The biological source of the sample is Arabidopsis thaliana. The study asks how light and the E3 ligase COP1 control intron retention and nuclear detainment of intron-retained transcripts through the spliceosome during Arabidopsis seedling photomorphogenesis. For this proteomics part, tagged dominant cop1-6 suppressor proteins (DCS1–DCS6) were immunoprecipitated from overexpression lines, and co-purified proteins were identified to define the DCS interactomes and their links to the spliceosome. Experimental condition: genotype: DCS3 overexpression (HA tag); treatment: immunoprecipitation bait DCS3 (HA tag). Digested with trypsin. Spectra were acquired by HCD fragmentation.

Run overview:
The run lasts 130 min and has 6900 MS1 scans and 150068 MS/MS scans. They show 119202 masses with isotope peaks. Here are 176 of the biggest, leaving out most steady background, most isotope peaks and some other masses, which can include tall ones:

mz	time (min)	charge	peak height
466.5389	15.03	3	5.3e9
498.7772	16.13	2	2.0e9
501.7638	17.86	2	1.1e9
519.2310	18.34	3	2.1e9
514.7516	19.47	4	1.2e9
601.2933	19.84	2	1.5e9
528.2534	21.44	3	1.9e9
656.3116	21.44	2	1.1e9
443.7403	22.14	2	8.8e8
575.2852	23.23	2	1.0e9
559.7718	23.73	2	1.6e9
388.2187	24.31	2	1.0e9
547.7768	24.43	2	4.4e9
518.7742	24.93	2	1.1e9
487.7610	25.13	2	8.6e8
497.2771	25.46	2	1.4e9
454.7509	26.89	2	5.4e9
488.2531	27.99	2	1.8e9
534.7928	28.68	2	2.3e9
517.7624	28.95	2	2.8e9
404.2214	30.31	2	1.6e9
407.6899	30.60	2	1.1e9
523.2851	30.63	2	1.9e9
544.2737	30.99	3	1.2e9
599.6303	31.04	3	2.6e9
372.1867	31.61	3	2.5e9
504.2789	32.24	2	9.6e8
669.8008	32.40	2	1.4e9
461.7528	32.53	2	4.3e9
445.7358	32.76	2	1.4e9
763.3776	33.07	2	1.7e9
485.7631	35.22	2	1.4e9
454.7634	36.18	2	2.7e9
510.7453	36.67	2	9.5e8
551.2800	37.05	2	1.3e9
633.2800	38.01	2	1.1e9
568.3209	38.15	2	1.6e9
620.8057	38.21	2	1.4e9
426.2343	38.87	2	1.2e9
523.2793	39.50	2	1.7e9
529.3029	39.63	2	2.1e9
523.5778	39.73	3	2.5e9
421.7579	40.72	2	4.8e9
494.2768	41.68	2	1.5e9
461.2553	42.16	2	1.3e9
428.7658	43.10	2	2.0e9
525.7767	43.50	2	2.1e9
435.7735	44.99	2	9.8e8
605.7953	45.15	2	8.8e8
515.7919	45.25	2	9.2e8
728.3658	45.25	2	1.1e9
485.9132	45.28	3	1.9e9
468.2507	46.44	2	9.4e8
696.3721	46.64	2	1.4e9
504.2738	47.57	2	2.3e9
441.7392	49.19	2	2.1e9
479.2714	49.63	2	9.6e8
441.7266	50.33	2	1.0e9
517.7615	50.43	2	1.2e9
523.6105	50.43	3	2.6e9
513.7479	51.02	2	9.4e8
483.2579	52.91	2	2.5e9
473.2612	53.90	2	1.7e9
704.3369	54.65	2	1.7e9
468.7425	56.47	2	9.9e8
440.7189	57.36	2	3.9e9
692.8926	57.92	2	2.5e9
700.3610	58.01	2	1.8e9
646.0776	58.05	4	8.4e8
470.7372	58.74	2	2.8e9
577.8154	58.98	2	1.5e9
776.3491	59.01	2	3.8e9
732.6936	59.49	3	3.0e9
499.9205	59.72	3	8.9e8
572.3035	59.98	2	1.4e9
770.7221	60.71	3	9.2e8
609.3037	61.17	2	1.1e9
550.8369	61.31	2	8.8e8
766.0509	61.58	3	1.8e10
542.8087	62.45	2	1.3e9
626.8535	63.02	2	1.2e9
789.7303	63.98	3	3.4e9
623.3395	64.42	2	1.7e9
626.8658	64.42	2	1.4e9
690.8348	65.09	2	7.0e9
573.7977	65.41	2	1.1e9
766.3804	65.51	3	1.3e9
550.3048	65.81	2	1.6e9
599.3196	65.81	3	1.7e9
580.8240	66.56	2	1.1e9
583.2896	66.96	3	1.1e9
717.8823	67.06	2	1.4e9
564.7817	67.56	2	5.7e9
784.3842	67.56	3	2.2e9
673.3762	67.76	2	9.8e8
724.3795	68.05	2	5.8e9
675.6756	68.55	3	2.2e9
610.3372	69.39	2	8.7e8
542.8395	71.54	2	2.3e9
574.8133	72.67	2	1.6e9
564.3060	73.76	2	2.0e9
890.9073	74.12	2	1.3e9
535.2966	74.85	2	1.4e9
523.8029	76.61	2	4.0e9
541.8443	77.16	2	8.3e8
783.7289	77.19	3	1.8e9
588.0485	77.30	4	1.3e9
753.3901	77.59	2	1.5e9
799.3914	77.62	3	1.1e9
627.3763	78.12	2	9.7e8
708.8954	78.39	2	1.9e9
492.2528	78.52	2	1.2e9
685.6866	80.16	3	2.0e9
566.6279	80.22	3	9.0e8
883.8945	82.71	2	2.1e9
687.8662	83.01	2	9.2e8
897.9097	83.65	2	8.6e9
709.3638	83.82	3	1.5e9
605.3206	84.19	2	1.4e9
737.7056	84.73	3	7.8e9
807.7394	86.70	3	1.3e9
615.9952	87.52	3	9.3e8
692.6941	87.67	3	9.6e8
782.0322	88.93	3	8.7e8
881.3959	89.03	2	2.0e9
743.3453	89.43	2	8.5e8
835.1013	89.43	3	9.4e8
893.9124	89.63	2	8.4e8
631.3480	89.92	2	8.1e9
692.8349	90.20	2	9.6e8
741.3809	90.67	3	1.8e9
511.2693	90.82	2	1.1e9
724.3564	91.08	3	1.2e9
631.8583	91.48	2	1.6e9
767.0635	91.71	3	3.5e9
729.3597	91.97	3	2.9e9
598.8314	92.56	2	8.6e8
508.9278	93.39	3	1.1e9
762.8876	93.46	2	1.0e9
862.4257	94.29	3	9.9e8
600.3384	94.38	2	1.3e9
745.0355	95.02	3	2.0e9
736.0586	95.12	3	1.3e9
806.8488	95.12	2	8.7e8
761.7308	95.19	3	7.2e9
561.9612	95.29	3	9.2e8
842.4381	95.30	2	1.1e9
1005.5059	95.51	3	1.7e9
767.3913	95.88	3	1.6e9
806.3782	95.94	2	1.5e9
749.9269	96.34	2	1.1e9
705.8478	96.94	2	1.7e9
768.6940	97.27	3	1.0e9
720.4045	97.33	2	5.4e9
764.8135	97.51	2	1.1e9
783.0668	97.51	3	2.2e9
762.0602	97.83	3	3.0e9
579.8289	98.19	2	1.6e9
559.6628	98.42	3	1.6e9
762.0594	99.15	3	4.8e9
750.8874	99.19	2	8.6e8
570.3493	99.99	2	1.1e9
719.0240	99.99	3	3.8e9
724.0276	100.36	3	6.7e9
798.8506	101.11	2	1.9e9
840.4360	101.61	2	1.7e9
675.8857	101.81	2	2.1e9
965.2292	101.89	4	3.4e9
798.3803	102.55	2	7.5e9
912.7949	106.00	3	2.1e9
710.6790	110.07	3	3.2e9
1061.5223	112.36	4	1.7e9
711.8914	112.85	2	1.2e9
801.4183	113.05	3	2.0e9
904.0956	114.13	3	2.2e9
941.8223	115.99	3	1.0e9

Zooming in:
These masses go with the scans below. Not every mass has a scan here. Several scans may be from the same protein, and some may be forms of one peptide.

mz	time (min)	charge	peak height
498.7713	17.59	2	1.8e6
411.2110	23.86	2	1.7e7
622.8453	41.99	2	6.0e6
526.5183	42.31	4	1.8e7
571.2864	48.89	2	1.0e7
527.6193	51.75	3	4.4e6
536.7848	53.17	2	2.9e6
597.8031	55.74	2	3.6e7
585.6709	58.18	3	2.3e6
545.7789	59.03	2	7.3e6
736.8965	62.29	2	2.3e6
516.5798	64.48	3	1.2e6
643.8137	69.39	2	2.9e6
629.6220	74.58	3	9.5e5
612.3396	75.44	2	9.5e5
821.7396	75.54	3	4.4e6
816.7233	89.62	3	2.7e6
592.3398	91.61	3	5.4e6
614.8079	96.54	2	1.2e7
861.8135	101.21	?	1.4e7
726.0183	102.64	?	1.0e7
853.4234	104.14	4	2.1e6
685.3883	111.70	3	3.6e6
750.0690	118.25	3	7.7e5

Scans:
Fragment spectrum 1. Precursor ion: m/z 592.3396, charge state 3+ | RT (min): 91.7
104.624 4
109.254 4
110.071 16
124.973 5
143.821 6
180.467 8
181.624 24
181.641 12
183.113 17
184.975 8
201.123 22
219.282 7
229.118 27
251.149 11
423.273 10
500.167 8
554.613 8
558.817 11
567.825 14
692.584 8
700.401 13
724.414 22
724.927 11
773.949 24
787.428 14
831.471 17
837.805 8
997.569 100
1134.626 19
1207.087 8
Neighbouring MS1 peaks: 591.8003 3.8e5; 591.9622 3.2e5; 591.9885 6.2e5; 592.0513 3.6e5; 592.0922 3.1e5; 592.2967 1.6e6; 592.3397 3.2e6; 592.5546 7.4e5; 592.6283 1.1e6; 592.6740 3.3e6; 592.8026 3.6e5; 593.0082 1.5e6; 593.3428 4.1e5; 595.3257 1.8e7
Identified fragments: 110.07: imm. H; 201.12: a2; 229.12: b2; 251.15: int. LH; 558.82: y10-H2O++; 567.83: y10++; 700.40: y6; 724.41: y13++; 773.95: y14++; 787.43: y7; 831.47: y15++; 997.57: y9; 1134.63: y10
Top candidate: LDVTVLHPLSPEVISR 90%

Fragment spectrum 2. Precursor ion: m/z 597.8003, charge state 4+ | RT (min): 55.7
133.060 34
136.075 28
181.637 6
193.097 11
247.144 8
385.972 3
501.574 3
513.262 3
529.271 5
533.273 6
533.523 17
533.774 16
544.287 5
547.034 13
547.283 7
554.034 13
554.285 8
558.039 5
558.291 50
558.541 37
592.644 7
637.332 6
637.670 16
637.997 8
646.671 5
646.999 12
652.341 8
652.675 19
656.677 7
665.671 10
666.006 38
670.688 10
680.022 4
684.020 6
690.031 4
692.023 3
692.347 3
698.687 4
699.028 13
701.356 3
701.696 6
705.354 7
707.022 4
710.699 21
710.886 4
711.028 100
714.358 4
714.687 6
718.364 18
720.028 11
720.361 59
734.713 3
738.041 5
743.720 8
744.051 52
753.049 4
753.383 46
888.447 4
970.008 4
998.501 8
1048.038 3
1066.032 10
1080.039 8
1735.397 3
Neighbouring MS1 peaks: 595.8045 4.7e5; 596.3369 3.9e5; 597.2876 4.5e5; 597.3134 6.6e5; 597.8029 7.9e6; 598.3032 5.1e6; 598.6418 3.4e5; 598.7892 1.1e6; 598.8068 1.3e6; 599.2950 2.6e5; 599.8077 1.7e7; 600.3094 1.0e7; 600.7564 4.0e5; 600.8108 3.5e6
Identified fragments: nothing assigned
Top candidate: unknown

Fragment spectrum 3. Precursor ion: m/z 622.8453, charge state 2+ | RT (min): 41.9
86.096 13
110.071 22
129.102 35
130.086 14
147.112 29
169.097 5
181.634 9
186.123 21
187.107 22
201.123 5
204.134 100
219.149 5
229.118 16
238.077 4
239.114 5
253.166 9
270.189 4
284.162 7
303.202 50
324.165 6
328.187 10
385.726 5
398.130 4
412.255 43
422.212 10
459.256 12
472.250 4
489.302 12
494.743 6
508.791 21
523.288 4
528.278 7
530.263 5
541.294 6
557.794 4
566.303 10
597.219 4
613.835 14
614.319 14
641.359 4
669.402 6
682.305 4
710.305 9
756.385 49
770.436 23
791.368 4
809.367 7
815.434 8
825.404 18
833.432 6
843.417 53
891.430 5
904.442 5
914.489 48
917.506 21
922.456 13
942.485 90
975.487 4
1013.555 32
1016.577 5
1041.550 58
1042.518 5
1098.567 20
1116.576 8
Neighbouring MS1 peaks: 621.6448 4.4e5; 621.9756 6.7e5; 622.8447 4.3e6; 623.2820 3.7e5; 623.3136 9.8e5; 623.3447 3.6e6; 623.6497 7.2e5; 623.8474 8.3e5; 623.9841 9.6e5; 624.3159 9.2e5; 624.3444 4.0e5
Identified fragments: 86.10: imm. L/I; 129.10: y1-H2O; 130.09: y1-NH3; 147.11: y1; 186.12: y2-H2O; 187.11: y2-NH3; 201.12: int. ID-CO; 204.13: y2; 229.12: int. ID; 253.17: b2-NH3; 270.19: b2; 303.20: y3; 422.21: b7++; 489.30: y5; 528.28: b4; 557.79: y10-NH3++; 566.30: y10++; 613.84: precursor-H2O++; 641.36: b5; 756.39: b6; 825.40: b7-H2O; 843.42: b7; 914.49: a8; 942.49: b8; 975.49: y9; 1013.56: a9; 1041.55: b9; 1098.57: b10
Top candidate: LREEIDSVVGK 70%; alternatively IREEIDSVVGK 30%
Leucine and isoleucine cannot be told apart here.

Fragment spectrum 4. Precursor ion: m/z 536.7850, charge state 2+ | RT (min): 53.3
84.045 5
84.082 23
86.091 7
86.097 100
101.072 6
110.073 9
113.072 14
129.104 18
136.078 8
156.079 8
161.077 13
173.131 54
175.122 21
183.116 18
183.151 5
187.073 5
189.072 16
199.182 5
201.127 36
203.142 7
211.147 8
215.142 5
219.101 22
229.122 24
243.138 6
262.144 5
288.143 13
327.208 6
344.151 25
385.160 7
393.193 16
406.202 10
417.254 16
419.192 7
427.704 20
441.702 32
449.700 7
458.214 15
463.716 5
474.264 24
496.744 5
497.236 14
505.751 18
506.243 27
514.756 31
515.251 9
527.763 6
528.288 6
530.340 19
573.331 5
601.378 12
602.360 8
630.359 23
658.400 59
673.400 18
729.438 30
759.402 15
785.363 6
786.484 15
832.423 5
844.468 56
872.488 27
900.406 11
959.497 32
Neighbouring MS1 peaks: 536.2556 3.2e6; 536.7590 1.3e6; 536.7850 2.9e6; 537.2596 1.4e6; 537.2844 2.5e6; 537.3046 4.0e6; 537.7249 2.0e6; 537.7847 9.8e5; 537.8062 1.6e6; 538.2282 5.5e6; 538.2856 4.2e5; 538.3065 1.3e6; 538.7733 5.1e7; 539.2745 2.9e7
Identified fragments: 84.05: imm. E-H2O; 86.10: imm. L/I; 175.12: y1; 201.13: a2; 229.12: b2; 344.15: b3; 417.25: y3; 530.34: y4; 601.38: y5; 658.40: y6; 729.44: y7; 844.47: y8; 959.50: y9
Top candidate: LDDAGAILER 99%

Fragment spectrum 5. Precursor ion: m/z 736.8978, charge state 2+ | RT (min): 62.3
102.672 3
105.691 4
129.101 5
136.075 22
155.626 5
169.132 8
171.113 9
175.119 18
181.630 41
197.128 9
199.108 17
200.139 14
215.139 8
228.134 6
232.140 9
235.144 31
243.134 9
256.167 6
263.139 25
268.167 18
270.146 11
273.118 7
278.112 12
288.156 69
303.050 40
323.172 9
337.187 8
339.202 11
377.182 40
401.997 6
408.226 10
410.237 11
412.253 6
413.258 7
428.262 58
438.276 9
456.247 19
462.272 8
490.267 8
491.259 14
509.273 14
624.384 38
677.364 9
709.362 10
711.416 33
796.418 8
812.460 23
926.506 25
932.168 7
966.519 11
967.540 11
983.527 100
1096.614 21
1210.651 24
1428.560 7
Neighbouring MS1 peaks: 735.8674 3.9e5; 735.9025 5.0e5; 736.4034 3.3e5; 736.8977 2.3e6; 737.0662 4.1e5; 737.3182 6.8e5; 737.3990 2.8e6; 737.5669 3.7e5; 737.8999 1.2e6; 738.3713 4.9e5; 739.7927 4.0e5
Identified fragments: 136.08: imm. Y; 169.13: int. PV-CO; 171.11: int. LG; 175.12: y1; 197.13: int. PV; 200.14: int. NL-CO; 228.13: int. NL; 232.14: y2; 235.14: a2; 263.14: b2; 273.12: int. GNT; 278.11: int. YN; 377.18: b3; 428.26: y4; 462.27: a4; 490.27: b4; 624.38: y6; 711.42: y7; 812.46: y8; 926.51: y9; 983.53: y10; 1096.61: y11; 1210.65: y12
Top candidate: VYNLGNTSPVPVGR 99%

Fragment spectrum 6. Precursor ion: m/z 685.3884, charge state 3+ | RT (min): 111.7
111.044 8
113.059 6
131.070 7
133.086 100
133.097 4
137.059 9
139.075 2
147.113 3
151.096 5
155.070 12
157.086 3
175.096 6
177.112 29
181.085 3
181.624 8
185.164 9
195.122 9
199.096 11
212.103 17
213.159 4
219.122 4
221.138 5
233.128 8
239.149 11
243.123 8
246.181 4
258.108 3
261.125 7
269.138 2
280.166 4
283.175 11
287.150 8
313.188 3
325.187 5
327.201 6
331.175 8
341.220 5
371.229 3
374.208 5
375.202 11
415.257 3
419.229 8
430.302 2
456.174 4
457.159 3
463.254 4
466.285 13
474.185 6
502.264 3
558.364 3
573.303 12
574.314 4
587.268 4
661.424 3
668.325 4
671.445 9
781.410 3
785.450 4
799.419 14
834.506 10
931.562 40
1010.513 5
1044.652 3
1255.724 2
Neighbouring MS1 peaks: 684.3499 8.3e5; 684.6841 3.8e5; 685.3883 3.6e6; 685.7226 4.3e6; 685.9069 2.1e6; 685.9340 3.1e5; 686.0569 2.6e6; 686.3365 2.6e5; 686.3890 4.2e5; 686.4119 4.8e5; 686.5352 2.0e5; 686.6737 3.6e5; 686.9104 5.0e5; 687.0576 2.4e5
Identified fragments: 147.11: y1; 185.16: a2; 213.16: b2; 246.18: y2; 313.19: int. LQA; 325.19: int. LPN; 341.22: b3; 374.21: int. LPY; 430.30: y4; 466.29: y8++; 474.19: int. QETD; 502.26: int. PYLQ; 558.36: y5; 573.30: int. PYLQA; 668.33: b6-H2O; 671.45: y6; 781.41: b7-H2O; 799.42: b7; 834.51: y7; 931.56: y8; 1010.51: b9; 1044.65: y9; 1255.72: y11
Top candidate: LVQETDLPNLPYLQAIVK 99%

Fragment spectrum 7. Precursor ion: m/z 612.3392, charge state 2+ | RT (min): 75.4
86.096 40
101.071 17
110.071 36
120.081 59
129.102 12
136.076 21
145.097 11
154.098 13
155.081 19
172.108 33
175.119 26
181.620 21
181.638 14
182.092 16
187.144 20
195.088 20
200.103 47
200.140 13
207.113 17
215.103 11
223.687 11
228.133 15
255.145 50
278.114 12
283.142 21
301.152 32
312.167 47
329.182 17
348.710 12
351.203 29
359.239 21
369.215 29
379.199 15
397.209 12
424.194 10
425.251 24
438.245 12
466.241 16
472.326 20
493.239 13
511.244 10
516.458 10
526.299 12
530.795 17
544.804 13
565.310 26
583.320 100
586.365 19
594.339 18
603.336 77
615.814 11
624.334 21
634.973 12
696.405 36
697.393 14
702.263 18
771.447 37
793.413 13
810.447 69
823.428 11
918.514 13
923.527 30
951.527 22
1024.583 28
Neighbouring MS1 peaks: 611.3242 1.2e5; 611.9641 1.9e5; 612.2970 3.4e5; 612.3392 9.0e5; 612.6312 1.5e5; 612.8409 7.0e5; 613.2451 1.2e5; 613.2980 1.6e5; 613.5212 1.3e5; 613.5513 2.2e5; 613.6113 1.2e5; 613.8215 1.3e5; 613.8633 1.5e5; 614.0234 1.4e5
Identified fragments: 86.10: imm. L/I; 101.07: a1; 110.07: imm. H; 172.11: a2; 182.09: b2-H2O; 195.09: int. GH; 200.10: b2; 200.14: int. IN-CO; 228.13: int. IN; 255.15: y2; 283.14: b3-H2O; 301.15: b3; 312.17: y3; 329.18: int. TIN; 397.21: b4-NH3; 425.25: y4; 526.30: y5; 565.31: y6-H2O; 583.32: y6; 603.34: precursor-H2O++; 624.33: b6-NH3; 696.41: y7; 793.41: y8-NH3; 810.45: y8; 923.53: y9; 951.53: b10-H2O; 1024.58: y10
Top candidate: QATINIGTIGHV 99%

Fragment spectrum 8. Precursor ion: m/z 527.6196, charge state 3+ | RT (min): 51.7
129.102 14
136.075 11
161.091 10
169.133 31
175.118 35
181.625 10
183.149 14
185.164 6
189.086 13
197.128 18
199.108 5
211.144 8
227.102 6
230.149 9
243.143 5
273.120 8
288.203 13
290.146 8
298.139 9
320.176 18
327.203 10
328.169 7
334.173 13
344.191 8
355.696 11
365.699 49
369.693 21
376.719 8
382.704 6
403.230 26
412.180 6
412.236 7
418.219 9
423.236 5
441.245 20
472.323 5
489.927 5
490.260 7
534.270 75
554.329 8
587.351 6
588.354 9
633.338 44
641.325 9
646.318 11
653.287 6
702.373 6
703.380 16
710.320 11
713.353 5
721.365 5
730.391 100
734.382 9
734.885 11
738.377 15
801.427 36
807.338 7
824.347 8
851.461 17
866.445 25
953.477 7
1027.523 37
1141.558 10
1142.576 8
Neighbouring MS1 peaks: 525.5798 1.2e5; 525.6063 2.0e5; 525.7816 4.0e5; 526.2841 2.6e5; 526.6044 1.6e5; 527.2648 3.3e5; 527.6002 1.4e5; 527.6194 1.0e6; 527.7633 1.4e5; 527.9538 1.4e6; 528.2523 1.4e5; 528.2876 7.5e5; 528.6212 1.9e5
Identified fragments: 169.13: int. PV-CO; 175.12: y1; 183.15: a2; 197.13: int. PV; 199.11: int. PT; 211.14: b2; 227.10: int. PE; 230.15: int. TK; 243.14: int. KN; 273.12: y2-NH3; 290.15: y2; 298.14: int. PEA; 327.20: int. PTK; 328.17: int. PVM; 344.19: int. TKN; 365.70: y6++; 403.23: y3; 412.18: int. NPEA; 441.25: int. PTKN; 489.93: y13+++; 490.26: y13+++ iso1; 534.27: y4; 554.33: b5; 633.34: y5; 730.39: y6; 734.38: y13++; 734.89: y13++ iso1; 801.43: y7; 851.46: b8; 1027.52: y9; 1141.56: y10
Top candidate: LPTKNPEAPVMLDR 99%

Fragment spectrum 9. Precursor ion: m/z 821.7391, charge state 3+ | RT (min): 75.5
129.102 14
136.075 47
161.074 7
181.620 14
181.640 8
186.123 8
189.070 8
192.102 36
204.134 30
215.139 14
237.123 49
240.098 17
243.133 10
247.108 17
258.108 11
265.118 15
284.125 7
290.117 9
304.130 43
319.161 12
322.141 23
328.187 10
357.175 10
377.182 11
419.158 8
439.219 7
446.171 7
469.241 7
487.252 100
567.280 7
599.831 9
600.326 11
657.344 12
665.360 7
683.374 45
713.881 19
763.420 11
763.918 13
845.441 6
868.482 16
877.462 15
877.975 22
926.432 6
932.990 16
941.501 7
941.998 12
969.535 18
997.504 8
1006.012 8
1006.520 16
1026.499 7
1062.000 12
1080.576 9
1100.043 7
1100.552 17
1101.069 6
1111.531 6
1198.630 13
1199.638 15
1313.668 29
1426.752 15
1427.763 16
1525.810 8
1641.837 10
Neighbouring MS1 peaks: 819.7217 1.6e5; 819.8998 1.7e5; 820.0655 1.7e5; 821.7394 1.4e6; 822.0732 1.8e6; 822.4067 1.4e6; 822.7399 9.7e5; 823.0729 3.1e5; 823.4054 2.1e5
Identified fragments: 129.10: y1-H2O; 136.08: imm. Y; 161.07: int. GM-CO; 186.12: y2-H2O; 189.07: int. GM; 204.13: y2; 237.12: a2; 240.10: int. EQ-H2O; 247.11: b2-H2O; 258.11: int. EQ; 265.12: b2; 284.13: int. PAD; 290.12: int. TGM; 304.13: b3-H2O; 319.16: y3; 322.14: b3; 328.19: int. LDV; 357.18: int. QLD; 419.16: int. TGME; 446.17: int. GMEQ; 469.24: y5-H2O; 487.25: y5; 599.83: y12++; 657.34: y13++; 665.36: y7-H2O; 683.37: y7; 713.88: y14++; 763.42: y15++; 763.92: y15++ iso1; 868.48: y9; 877.46: y17++; 932.99: y18-NH3++; 941.50: y18++; 942.00: y18++ iso1; 969.54: y10; 997.50: y19-NH3++; 1006.01: y19++; 1006.52: y19++ iso1; 1080.58: y11-NH3; 1100.04: y21++; 1100.55: y21++ iso1; 1198.63: y12; 1199.64: y12 iso1; 1313.67: y13; 1426.75: y14; 1427.76: y14 iso1; 1525.81: y15
Top candidate: YTGMEQLDVIDTQTGKPVPADGK 99%

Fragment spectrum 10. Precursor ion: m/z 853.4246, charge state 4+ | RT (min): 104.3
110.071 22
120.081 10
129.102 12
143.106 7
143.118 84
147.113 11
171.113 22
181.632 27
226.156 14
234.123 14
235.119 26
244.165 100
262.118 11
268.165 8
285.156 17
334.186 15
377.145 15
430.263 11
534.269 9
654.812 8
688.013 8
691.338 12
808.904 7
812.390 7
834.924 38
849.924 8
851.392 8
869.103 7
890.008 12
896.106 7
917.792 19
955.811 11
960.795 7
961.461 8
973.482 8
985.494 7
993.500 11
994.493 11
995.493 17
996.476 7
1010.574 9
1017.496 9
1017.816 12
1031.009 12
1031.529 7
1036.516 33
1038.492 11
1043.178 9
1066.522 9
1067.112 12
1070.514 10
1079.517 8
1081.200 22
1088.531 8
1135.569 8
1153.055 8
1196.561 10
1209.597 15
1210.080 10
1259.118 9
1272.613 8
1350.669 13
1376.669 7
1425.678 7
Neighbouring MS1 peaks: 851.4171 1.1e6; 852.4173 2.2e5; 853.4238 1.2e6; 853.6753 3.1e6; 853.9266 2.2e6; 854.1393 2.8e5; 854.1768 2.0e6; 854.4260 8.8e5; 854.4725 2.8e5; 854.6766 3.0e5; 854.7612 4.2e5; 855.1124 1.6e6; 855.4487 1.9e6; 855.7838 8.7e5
Identified fragments: 110.07: imm. H; 120.08: imm. F; 129.10: y1-H2O; 143.12: a2; 147.11: y1; 171.11: b2; 226.16: y2-H2O; 234.12: int. NF-CO; 235.12: int. PH; 244.17: y2; 262.12: int. NF; 268.17: int. PGI; 285.16: b3; 334.19: int. PHV; 377.15: int. NFD; 430.26: y4; 534.27: int. PGIEH; 691.34: int. PHVIED; 834.92: y16++; 917.79: y26+++; 961.46: b27+++; 993.50: b9; 994.49: b28+++; 995.49: y19++; 1031.01: y20++; 1036.52: y10; 1079.52: y21-H2O++; 1088.53: y21++; 1135.57: y11; 1153.06: y22++; 1209.60: y23++; 1259.12: y24++; 1350.67: b12
Top candidate: GINFDLPHVIEDAPSHPGIEHVGGDMFVSVPK 99%

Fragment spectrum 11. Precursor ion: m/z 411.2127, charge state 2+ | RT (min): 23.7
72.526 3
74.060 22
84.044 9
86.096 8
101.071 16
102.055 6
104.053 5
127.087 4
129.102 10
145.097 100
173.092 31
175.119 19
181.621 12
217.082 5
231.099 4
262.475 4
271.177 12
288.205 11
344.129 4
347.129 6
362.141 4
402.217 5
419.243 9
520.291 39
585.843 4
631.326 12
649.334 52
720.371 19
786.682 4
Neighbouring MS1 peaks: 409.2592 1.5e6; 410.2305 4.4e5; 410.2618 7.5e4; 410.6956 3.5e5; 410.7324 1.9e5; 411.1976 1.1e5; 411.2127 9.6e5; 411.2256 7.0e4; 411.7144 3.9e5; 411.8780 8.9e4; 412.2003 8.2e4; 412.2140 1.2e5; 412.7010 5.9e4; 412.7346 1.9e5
Identified fragments: 74.06: a1; 84.04: imm. E-H2O; 86.10: imm. L/I; 102.06: imm. E; 104.05: imm. M; 145.10: a2; 173.09: b2; 175.12: y1; 231.10: int. ET; 271.18: y2-NH3; 288.21: y2; 344.13: int. ETM-H2O; 362.14: int. ETM; 402.22: y3-NH3; 419.24: y3; 520.29: y4; 631.33: y5-H2O; 649.33: y5; 720.37: y6
Top candidate: TAETMLR 99%

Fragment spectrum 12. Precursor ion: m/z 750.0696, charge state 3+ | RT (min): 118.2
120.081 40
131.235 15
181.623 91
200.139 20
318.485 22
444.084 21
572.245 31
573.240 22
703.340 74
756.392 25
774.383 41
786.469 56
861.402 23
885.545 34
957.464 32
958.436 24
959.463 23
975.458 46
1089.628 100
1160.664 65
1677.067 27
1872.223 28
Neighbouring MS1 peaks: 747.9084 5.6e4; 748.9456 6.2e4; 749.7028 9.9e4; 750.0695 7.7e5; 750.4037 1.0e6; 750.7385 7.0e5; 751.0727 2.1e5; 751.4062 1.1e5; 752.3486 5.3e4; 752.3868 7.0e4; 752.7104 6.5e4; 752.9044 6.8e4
Identified fragments: 120.08: imm. F; 200.14: y2-H2O; 572.25: b5-H2O; 573.24: b5-NH3; 703.34: b6; 774.38: b7; 786.47: y7; 861.40: b8; 885.55: y8; 958.44: b9-NH3; 975.46: b9; 1089.63: y10; 1160.66: y11
Top candidate: NPQSYIASNIAGFVNLLEVAK 85%

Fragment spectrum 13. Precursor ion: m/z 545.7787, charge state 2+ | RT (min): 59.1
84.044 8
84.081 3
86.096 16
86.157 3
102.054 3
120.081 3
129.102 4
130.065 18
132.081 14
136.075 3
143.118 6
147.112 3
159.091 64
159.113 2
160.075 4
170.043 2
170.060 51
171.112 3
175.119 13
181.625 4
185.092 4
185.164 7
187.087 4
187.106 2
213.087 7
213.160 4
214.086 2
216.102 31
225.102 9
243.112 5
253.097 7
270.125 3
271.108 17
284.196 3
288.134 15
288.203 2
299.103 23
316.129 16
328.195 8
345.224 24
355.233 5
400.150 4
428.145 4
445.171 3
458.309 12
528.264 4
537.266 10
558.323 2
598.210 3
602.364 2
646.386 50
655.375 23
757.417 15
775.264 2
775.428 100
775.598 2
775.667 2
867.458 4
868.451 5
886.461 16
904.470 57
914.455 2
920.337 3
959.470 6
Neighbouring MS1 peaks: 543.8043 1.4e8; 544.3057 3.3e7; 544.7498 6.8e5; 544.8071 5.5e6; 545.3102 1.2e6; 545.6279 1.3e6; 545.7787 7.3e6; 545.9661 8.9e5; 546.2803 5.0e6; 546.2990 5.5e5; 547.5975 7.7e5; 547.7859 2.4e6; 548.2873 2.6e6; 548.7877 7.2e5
Identified fragments: 84.04: imm. E-H2O; 86.10: imm. L/I; 102.05: imm. E; 143.12: int. LG-CO; 159.09: imm. W; 171.11: int. LG; 175.12: y1; 284.20: int. LGI; 288.13: a2; 288.20: y2; 316.13: b2; 328.20: y3-NH3; 345.22: y3; 445.17: b3; 458.31: y4; 537.27: precursor-NH3++; 646.39: y6; 757.42: y7-H2O; 775.43: y7; 886.46: y8-H2O; 904.47: y8
Top candidate: WEETSLGIR 99%

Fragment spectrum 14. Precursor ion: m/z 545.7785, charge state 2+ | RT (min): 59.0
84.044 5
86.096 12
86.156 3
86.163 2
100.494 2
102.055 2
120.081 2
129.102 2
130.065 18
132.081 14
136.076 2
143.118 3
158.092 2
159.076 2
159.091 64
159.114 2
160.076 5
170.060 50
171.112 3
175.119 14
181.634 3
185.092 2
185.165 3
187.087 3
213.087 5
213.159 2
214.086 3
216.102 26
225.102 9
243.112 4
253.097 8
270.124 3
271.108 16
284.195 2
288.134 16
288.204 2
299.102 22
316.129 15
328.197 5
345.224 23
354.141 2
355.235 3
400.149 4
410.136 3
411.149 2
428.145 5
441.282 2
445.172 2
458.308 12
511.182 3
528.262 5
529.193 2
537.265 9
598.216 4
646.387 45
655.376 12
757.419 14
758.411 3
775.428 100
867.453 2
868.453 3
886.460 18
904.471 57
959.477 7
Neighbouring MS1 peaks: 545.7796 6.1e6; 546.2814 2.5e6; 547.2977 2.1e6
The same precursor as scan 13 and at about the same time. Recurring here: scan 13's b3, y1, y2, y3, y4, y6, y7 and y8.
Identified fragments: 84.04: imm. E-H2O; 86.10: imm. L/I; 102.06: imm. E; 143.12: int. LG-CO; 158.09: y1-NH3; 159.09: imm. W; 171.11: int. LG; 175.12: y1; 284.20: int. LGI; 288.13: a2; 288.20: y2; 316.13: b2; 328.20: y3-NH3; 345.22: y3; 441.28: y4-NH3; 445.17: b3; 458.31: y4; 537.27: precursor-NH3++; 646.39: y6; 757.42: y7-H2O; 758.41: y7-NH3; 775.43: y7; 886.46: y8-H2O; 904.47: y8
Top candidate: WEETSLGIR 99%

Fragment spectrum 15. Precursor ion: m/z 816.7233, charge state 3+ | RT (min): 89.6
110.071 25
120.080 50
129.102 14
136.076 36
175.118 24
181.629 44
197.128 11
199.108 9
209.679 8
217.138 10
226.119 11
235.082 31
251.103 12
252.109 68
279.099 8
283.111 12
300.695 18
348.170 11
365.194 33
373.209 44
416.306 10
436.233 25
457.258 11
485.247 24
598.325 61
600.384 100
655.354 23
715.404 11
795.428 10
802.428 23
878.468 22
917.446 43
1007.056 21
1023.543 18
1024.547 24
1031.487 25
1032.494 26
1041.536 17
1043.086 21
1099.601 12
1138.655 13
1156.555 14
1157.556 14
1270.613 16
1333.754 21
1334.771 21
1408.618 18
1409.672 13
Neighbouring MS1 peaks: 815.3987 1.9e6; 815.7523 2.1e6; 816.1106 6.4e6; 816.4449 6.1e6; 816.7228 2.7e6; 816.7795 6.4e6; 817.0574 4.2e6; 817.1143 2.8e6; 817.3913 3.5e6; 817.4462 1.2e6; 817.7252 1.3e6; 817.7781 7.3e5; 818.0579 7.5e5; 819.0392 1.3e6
Identified fragments: 120.08: imm. F; 136.08: imm. Y; 175.12: y1; 251.10: int. DY-CO; 279.10: int. DY; 300.70: y5++; 416.31: y3; 485.25: b5; 598.33: b6; 600.38: y5; 655.35: b7; 715.40: y6; 802.43: b8; 878.47: y7; 917.45: b9; 1023.54: y8-H2O; 1031.49: b10; 1032.49: b10 iso1; 1041.54: y8; 1156.56: y9; 1157.56: y9 iso1; 1270.61: y10
Top candidate: RGDGVLGFDNFNDYYDPSLKR 99%

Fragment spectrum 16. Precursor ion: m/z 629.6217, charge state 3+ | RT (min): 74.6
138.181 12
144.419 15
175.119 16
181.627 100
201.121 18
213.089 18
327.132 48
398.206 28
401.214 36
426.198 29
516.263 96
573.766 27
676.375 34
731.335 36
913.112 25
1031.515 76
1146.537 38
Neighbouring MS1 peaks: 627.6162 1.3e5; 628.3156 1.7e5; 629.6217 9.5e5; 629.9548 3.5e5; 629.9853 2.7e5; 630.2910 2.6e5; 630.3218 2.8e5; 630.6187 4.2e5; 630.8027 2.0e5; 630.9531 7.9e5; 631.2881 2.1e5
Identified fragments: 175.12: y1; 213.09: b2; 327.13: b3; 398.21: a4; 401.21: y3; 426.20: b4; 516.26: y8++; 573.77: y9++; 676.38: y5; 731.34: y11++; 1031.52: y8; 1146.54: y9
Top candidate: DPNVWEDPEEFKPER 99%

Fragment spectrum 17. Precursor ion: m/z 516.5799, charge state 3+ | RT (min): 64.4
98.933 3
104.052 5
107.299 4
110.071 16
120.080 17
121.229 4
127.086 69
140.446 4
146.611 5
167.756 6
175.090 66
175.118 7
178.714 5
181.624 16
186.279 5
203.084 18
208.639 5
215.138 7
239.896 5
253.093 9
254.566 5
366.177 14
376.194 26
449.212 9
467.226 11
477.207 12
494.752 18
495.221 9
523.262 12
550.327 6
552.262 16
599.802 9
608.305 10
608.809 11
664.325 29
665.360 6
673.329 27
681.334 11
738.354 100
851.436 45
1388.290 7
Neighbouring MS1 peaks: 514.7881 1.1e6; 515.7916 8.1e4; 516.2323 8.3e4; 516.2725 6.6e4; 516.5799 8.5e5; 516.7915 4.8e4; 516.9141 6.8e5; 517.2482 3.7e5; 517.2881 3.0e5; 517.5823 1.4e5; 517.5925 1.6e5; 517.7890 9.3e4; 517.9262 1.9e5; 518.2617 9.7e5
Identified fragments: 104.05: imm. M; 110.07: imm. H; 120.08: imm. F; 175.09: a2; 175.12: y1; 203.08: b2; 253.09: int. DH; 366.18: int. LDH; 376.19: y4; 494.75: y10++; 495.22: int. ELDH; 523.26: y5; 552.26: y11++; 599.80: y12-H2O++; 608.81: y12++; 664.33: y13-H2O++; 673.33: y13++; 681.33: y7; 738.35: y8; 851.44: y9
Top candidate: AMELDHLGGTFGGSR 99%

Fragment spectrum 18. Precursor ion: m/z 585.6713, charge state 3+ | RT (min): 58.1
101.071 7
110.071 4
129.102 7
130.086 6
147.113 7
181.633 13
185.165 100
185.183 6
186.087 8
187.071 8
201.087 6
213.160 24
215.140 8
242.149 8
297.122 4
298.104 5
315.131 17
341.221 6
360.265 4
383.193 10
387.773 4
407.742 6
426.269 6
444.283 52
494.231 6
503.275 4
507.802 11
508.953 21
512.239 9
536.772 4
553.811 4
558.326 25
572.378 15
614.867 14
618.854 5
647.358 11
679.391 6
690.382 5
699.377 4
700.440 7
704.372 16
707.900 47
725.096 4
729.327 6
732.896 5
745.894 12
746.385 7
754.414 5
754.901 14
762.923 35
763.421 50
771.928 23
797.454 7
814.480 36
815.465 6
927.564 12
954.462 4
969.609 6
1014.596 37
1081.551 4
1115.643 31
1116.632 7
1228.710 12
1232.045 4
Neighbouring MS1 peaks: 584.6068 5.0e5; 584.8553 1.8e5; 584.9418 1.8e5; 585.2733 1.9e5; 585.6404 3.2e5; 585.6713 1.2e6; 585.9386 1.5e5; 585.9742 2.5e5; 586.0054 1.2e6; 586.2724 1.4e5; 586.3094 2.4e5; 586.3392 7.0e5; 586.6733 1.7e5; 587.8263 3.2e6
Identified fragments: 101.07: imm. Q; 129.10: y1-H2O; 130.09: y1-NH3; 147.11: y1; 185.17: a2; 186.09: int. QG; 187.07: int. GE; 213.16: b2; 215.14: int. LT; 242.15: int. IQ; 297.12: int. QGE-H2O; 315.13: int. QGE; 341.22: b3; 407.74: y7++; 426.27: y4-H2O; 444.28: y4; 507.80: y9++; 558.33: y10++; 572.38: y5; 614.87: y11++; 647.36: b12-H2O++; 679.39: y12++; 700.44: y6; 707.90: y13++; 762.92: y14-H2O++; 763.42: y14-NH3++; 771.93: y14++; 797.45: y7-NH3; 814.48: y7; 927.56: y8; 1014.60: y9; 1115.64: y10
Top candidate: VIQGELTSLNQKPSLK 99%

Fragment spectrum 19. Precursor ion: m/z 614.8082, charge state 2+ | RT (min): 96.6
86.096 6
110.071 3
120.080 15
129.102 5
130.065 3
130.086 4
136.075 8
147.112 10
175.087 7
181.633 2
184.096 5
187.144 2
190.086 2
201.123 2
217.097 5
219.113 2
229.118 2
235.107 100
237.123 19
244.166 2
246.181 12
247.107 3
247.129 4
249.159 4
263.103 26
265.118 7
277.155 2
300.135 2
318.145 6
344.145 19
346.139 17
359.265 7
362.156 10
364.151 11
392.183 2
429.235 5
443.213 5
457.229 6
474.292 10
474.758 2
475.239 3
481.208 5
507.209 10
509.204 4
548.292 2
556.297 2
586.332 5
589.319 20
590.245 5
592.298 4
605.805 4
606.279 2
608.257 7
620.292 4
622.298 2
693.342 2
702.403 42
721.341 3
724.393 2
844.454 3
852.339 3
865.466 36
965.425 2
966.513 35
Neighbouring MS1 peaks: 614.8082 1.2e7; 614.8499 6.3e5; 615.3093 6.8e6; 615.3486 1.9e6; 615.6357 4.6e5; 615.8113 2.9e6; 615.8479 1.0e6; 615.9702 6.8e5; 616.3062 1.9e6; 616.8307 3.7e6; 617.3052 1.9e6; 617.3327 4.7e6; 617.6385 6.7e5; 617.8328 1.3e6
Identified fragments: 86.10: imm. L/I; 120.08: imm. F; 129.10: y1-H2O; 130.09: y1-NH3; 136.08: imm. Y; 147.11: y1; 201.12: int. ID-CO; 229.12: int. ID; 235.11: a2; 237.12: int. TY-CO; 246.18: y2; 247.11: int. TY-H2O; 249.16: int. YI-CO; 263.10: b2; 265.12: int. TY; 277.16: int. YI; 344.15: int. IDD; 346.14: b3-H2O; 359.27: y3; 364.15: b3; 392.18: int. YID; 443.21: int. DDIV; 457.23: int. IDDI; 474.29: y4; 474.76: y8-H2O++; 507.21: int. YIDD; 509.20: b4-H2O; 548.29: y9-H2O++; 589.32: y5; 605.81: precursor-H2O++; 702.40: y6; 852.34: b7-H2O; 865.47: y7; 965.43: b8-H2O; 966.51: y8
Top candidate: DFTYIDDIVK 99%

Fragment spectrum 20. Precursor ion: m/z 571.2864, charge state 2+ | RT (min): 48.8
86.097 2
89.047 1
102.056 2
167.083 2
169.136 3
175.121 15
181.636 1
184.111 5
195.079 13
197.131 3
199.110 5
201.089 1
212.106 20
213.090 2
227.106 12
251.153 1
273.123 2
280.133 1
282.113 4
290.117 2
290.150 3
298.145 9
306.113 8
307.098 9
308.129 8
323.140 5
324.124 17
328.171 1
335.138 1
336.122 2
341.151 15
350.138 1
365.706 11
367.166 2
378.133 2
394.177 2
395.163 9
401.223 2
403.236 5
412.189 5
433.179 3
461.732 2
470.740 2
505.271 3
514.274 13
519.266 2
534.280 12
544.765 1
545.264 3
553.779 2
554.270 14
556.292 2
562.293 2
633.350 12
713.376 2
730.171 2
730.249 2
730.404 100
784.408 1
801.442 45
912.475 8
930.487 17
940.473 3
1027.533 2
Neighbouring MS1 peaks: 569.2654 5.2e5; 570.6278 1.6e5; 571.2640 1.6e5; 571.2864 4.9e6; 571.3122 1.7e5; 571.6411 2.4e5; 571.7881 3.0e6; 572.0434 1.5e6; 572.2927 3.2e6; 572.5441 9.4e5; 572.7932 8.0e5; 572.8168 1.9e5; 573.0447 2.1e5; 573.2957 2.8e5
Relative to scan 8, the neutral mass is about 439.28 Da lighter. The peaks in common include scan 8's y2, y3, y4, y5, y6, y6++, y7 and y9. Shifted by that mass: scan 8's b8 to 412.19 (b4 here).
Identified fragments: 86.10: imm. L/I; 102.06: imm. E; 169.14: int. PV-CO; 175.12: y1; 184.11: a2; 195.08: b2-NH3; 197.13: int. PV; 199.11: int. PE-CO; 201.09: int. EA; 212.11: b2; 227.11: int. PE; 273.12: y2-NH3; 280.13: int. PEA-H2O; 290.15: y2; 298.15: int. PEA; 323.14: b3-H2O; 324.12: b3-NH3; 328.17: int. PVM; 341.15: b3; 365.71: y6++; 394.18: b4-H2O; 395.16: b4-NH3; 401.22: y7++; 403.24: y3; 412.19: b4; 505.27: y9-H2O++; 514.27: y9++; 534.28: y4; 556.29: int. PVMLD; 562.29: precursor-H2O++; 633.35: y5; 713.38: y6-NH3; 730.40: y6; 784.41: y7-NH3; 801.44: y7; 912.48: y8-H2O; 930.49: y8; 1027.53: y9
Top candidate: NPEAPVMLDR 99%

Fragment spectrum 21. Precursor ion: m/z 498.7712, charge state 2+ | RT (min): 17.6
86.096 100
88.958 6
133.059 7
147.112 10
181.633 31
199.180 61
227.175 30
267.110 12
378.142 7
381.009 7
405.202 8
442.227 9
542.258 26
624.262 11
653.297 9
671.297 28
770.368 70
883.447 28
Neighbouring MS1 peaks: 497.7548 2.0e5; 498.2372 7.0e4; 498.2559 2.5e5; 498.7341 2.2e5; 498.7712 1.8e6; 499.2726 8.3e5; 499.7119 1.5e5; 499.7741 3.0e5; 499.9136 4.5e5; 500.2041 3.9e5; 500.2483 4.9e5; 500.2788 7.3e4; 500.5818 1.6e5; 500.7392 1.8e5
Identified fragments: 86.10: imm. L/I; 147.11: y1; 199.18: a2; 227.18: b2; 267.11: int. EH; 405.20: y3; 442.23: y7++; 542.26: y4; 653.30: y5-H2O; 671.30: y5; 770.37: y6; 883.45: y7
Top candidate: ILVEHEEK 98%

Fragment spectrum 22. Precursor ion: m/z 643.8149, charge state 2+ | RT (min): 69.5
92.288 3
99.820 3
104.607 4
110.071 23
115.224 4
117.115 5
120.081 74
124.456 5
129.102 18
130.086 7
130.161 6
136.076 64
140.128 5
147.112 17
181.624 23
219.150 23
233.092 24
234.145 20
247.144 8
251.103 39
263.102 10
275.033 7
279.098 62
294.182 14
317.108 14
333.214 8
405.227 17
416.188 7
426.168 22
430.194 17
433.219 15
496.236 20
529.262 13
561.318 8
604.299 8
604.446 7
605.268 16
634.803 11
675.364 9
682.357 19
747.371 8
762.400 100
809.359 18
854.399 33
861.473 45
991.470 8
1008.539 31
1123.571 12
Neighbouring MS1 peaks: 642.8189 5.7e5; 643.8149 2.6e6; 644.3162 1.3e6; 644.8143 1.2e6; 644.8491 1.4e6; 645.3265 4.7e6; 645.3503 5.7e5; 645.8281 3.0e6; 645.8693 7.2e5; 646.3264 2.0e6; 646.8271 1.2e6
Identified fragments: 120.08: imm. F; 129.10: y1-H2O; 130.09: y1-NH3; 136.08: imm. Y; 147.11: y1; 219.15: int. FV-CO; 234.15: y2; 247.14: int. FV; 251.10: a2; 263.10: int. DF; 279.10: b2; 317.11: int. SND; 333.21: y3; 426.17: b3; 430.19: int. SNDL; 561.32: y5; 634.80: precursor-H2O++; 675.36: y6; 762.40: y7; 861.47: y8; 1008.54: y9; 1123.57: y10
Top candidate: YDFVSNDLVSK 99%

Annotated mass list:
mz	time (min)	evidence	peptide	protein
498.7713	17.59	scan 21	ILVEHEEK	CYP705A5
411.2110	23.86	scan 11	TAETMLR	At1g17200
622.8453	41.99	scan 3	LREEIDSVVGK (I or L uncertain)	CYP705A5 (or a close relative)
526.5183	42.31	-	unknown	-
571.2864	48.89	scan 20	NPEAPVMLDR	OMT1
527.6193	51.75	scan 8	LPTKNPEAPVMLDR	OMT1
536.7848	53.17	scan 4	LDDAGAILER	RING-type E3 ubiquitin transferase (F4IEK8)
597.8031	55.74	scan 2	unknown	-
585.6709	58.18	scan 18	VIQGELTSLNQKPSLK	RING-type E3 ubiquitin transferase (F4IEK8)
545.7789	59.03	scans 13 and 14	WEETSLGIR	At1g17200
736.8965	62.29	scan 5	VYNLGNTSPVPVGR	GAE6
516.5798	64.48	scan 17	AMELDHLGGTFGGSR	PRP38
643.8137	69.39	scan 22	YDFVSNDLVSK	RING-type E3 ubiquitin transferase (F4IEK8)
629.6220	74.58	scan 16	DPNVWEDPEEFKPER	a variant or close relative of CYP705A5
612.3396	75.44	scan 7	QATINIGTIGHV	protein-synthesizing GTPase (A0A384KBB6)
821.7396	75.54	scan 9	YTGMEQLDVIDTQTGKPVPADGK	AAE7
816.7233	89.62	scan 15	RGDGVLGFDNFNDYYDPSLKR	GAE6
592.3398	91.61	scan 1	LDVTVLHPLSPEVISR	protein-synthesizing GTPase (A0A384KBB6)
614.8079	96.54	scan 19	DFTYIDDIVK	GAE6 (or a close relative)
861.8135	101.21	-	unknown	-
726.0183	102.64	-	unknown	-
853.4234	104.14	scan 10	GINFDLPHVIEDAPSHPGIEHVGGDMFVSVPK	OMT1
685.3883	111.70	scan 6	LVQETDLPNLPYLQAIVK	CYP705A5
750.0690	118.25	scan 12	NPQSYIASNIAGFVNLLEVAK	GAE6

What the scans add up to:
- Scans 1 and 7: 2 peptides of protein-synthesizing GTPase (At1g04170, A0A384KBB6). These scans cover residues 15-42 of its 465 residues.
- Scans 3, 6, 16 and 21: 4 peptides of Cytochrome P450 705A5 (CYP705A5, Q9FI39) or of its close relatives.
- Scans 4, 18 and 22: 3 peptides of RING-type E3 ubiquitin transferase (At1g52780, F4IEK8). These scans cover residues 248-263, 280-290 and 514-523 of its 1059 residues.
- Scans 5, 12, 15 and 19: 4 peptides of UDP-glucuronate 4-epimerase 6 (GAE6, Q9LIS3). These scans cover residues 134-154, 205-225, 331-340 and 367-380 of its 460 residues. 1 of the peptides could also come from a close relative.
- Scans 8, 10 and 20: 3 peptides of Flavone 3'-O-methyltransferase 1 (OMT1, Q9FK25). These scans cover residues 64-77 and 225-256 of its 363 residues.
- Scans 11, 13 and 14: 2 peptides of CASP-like protein 2A1 (At1g17200, Q8VZQ3). These scans cover residues 23-38 of its 204 residues.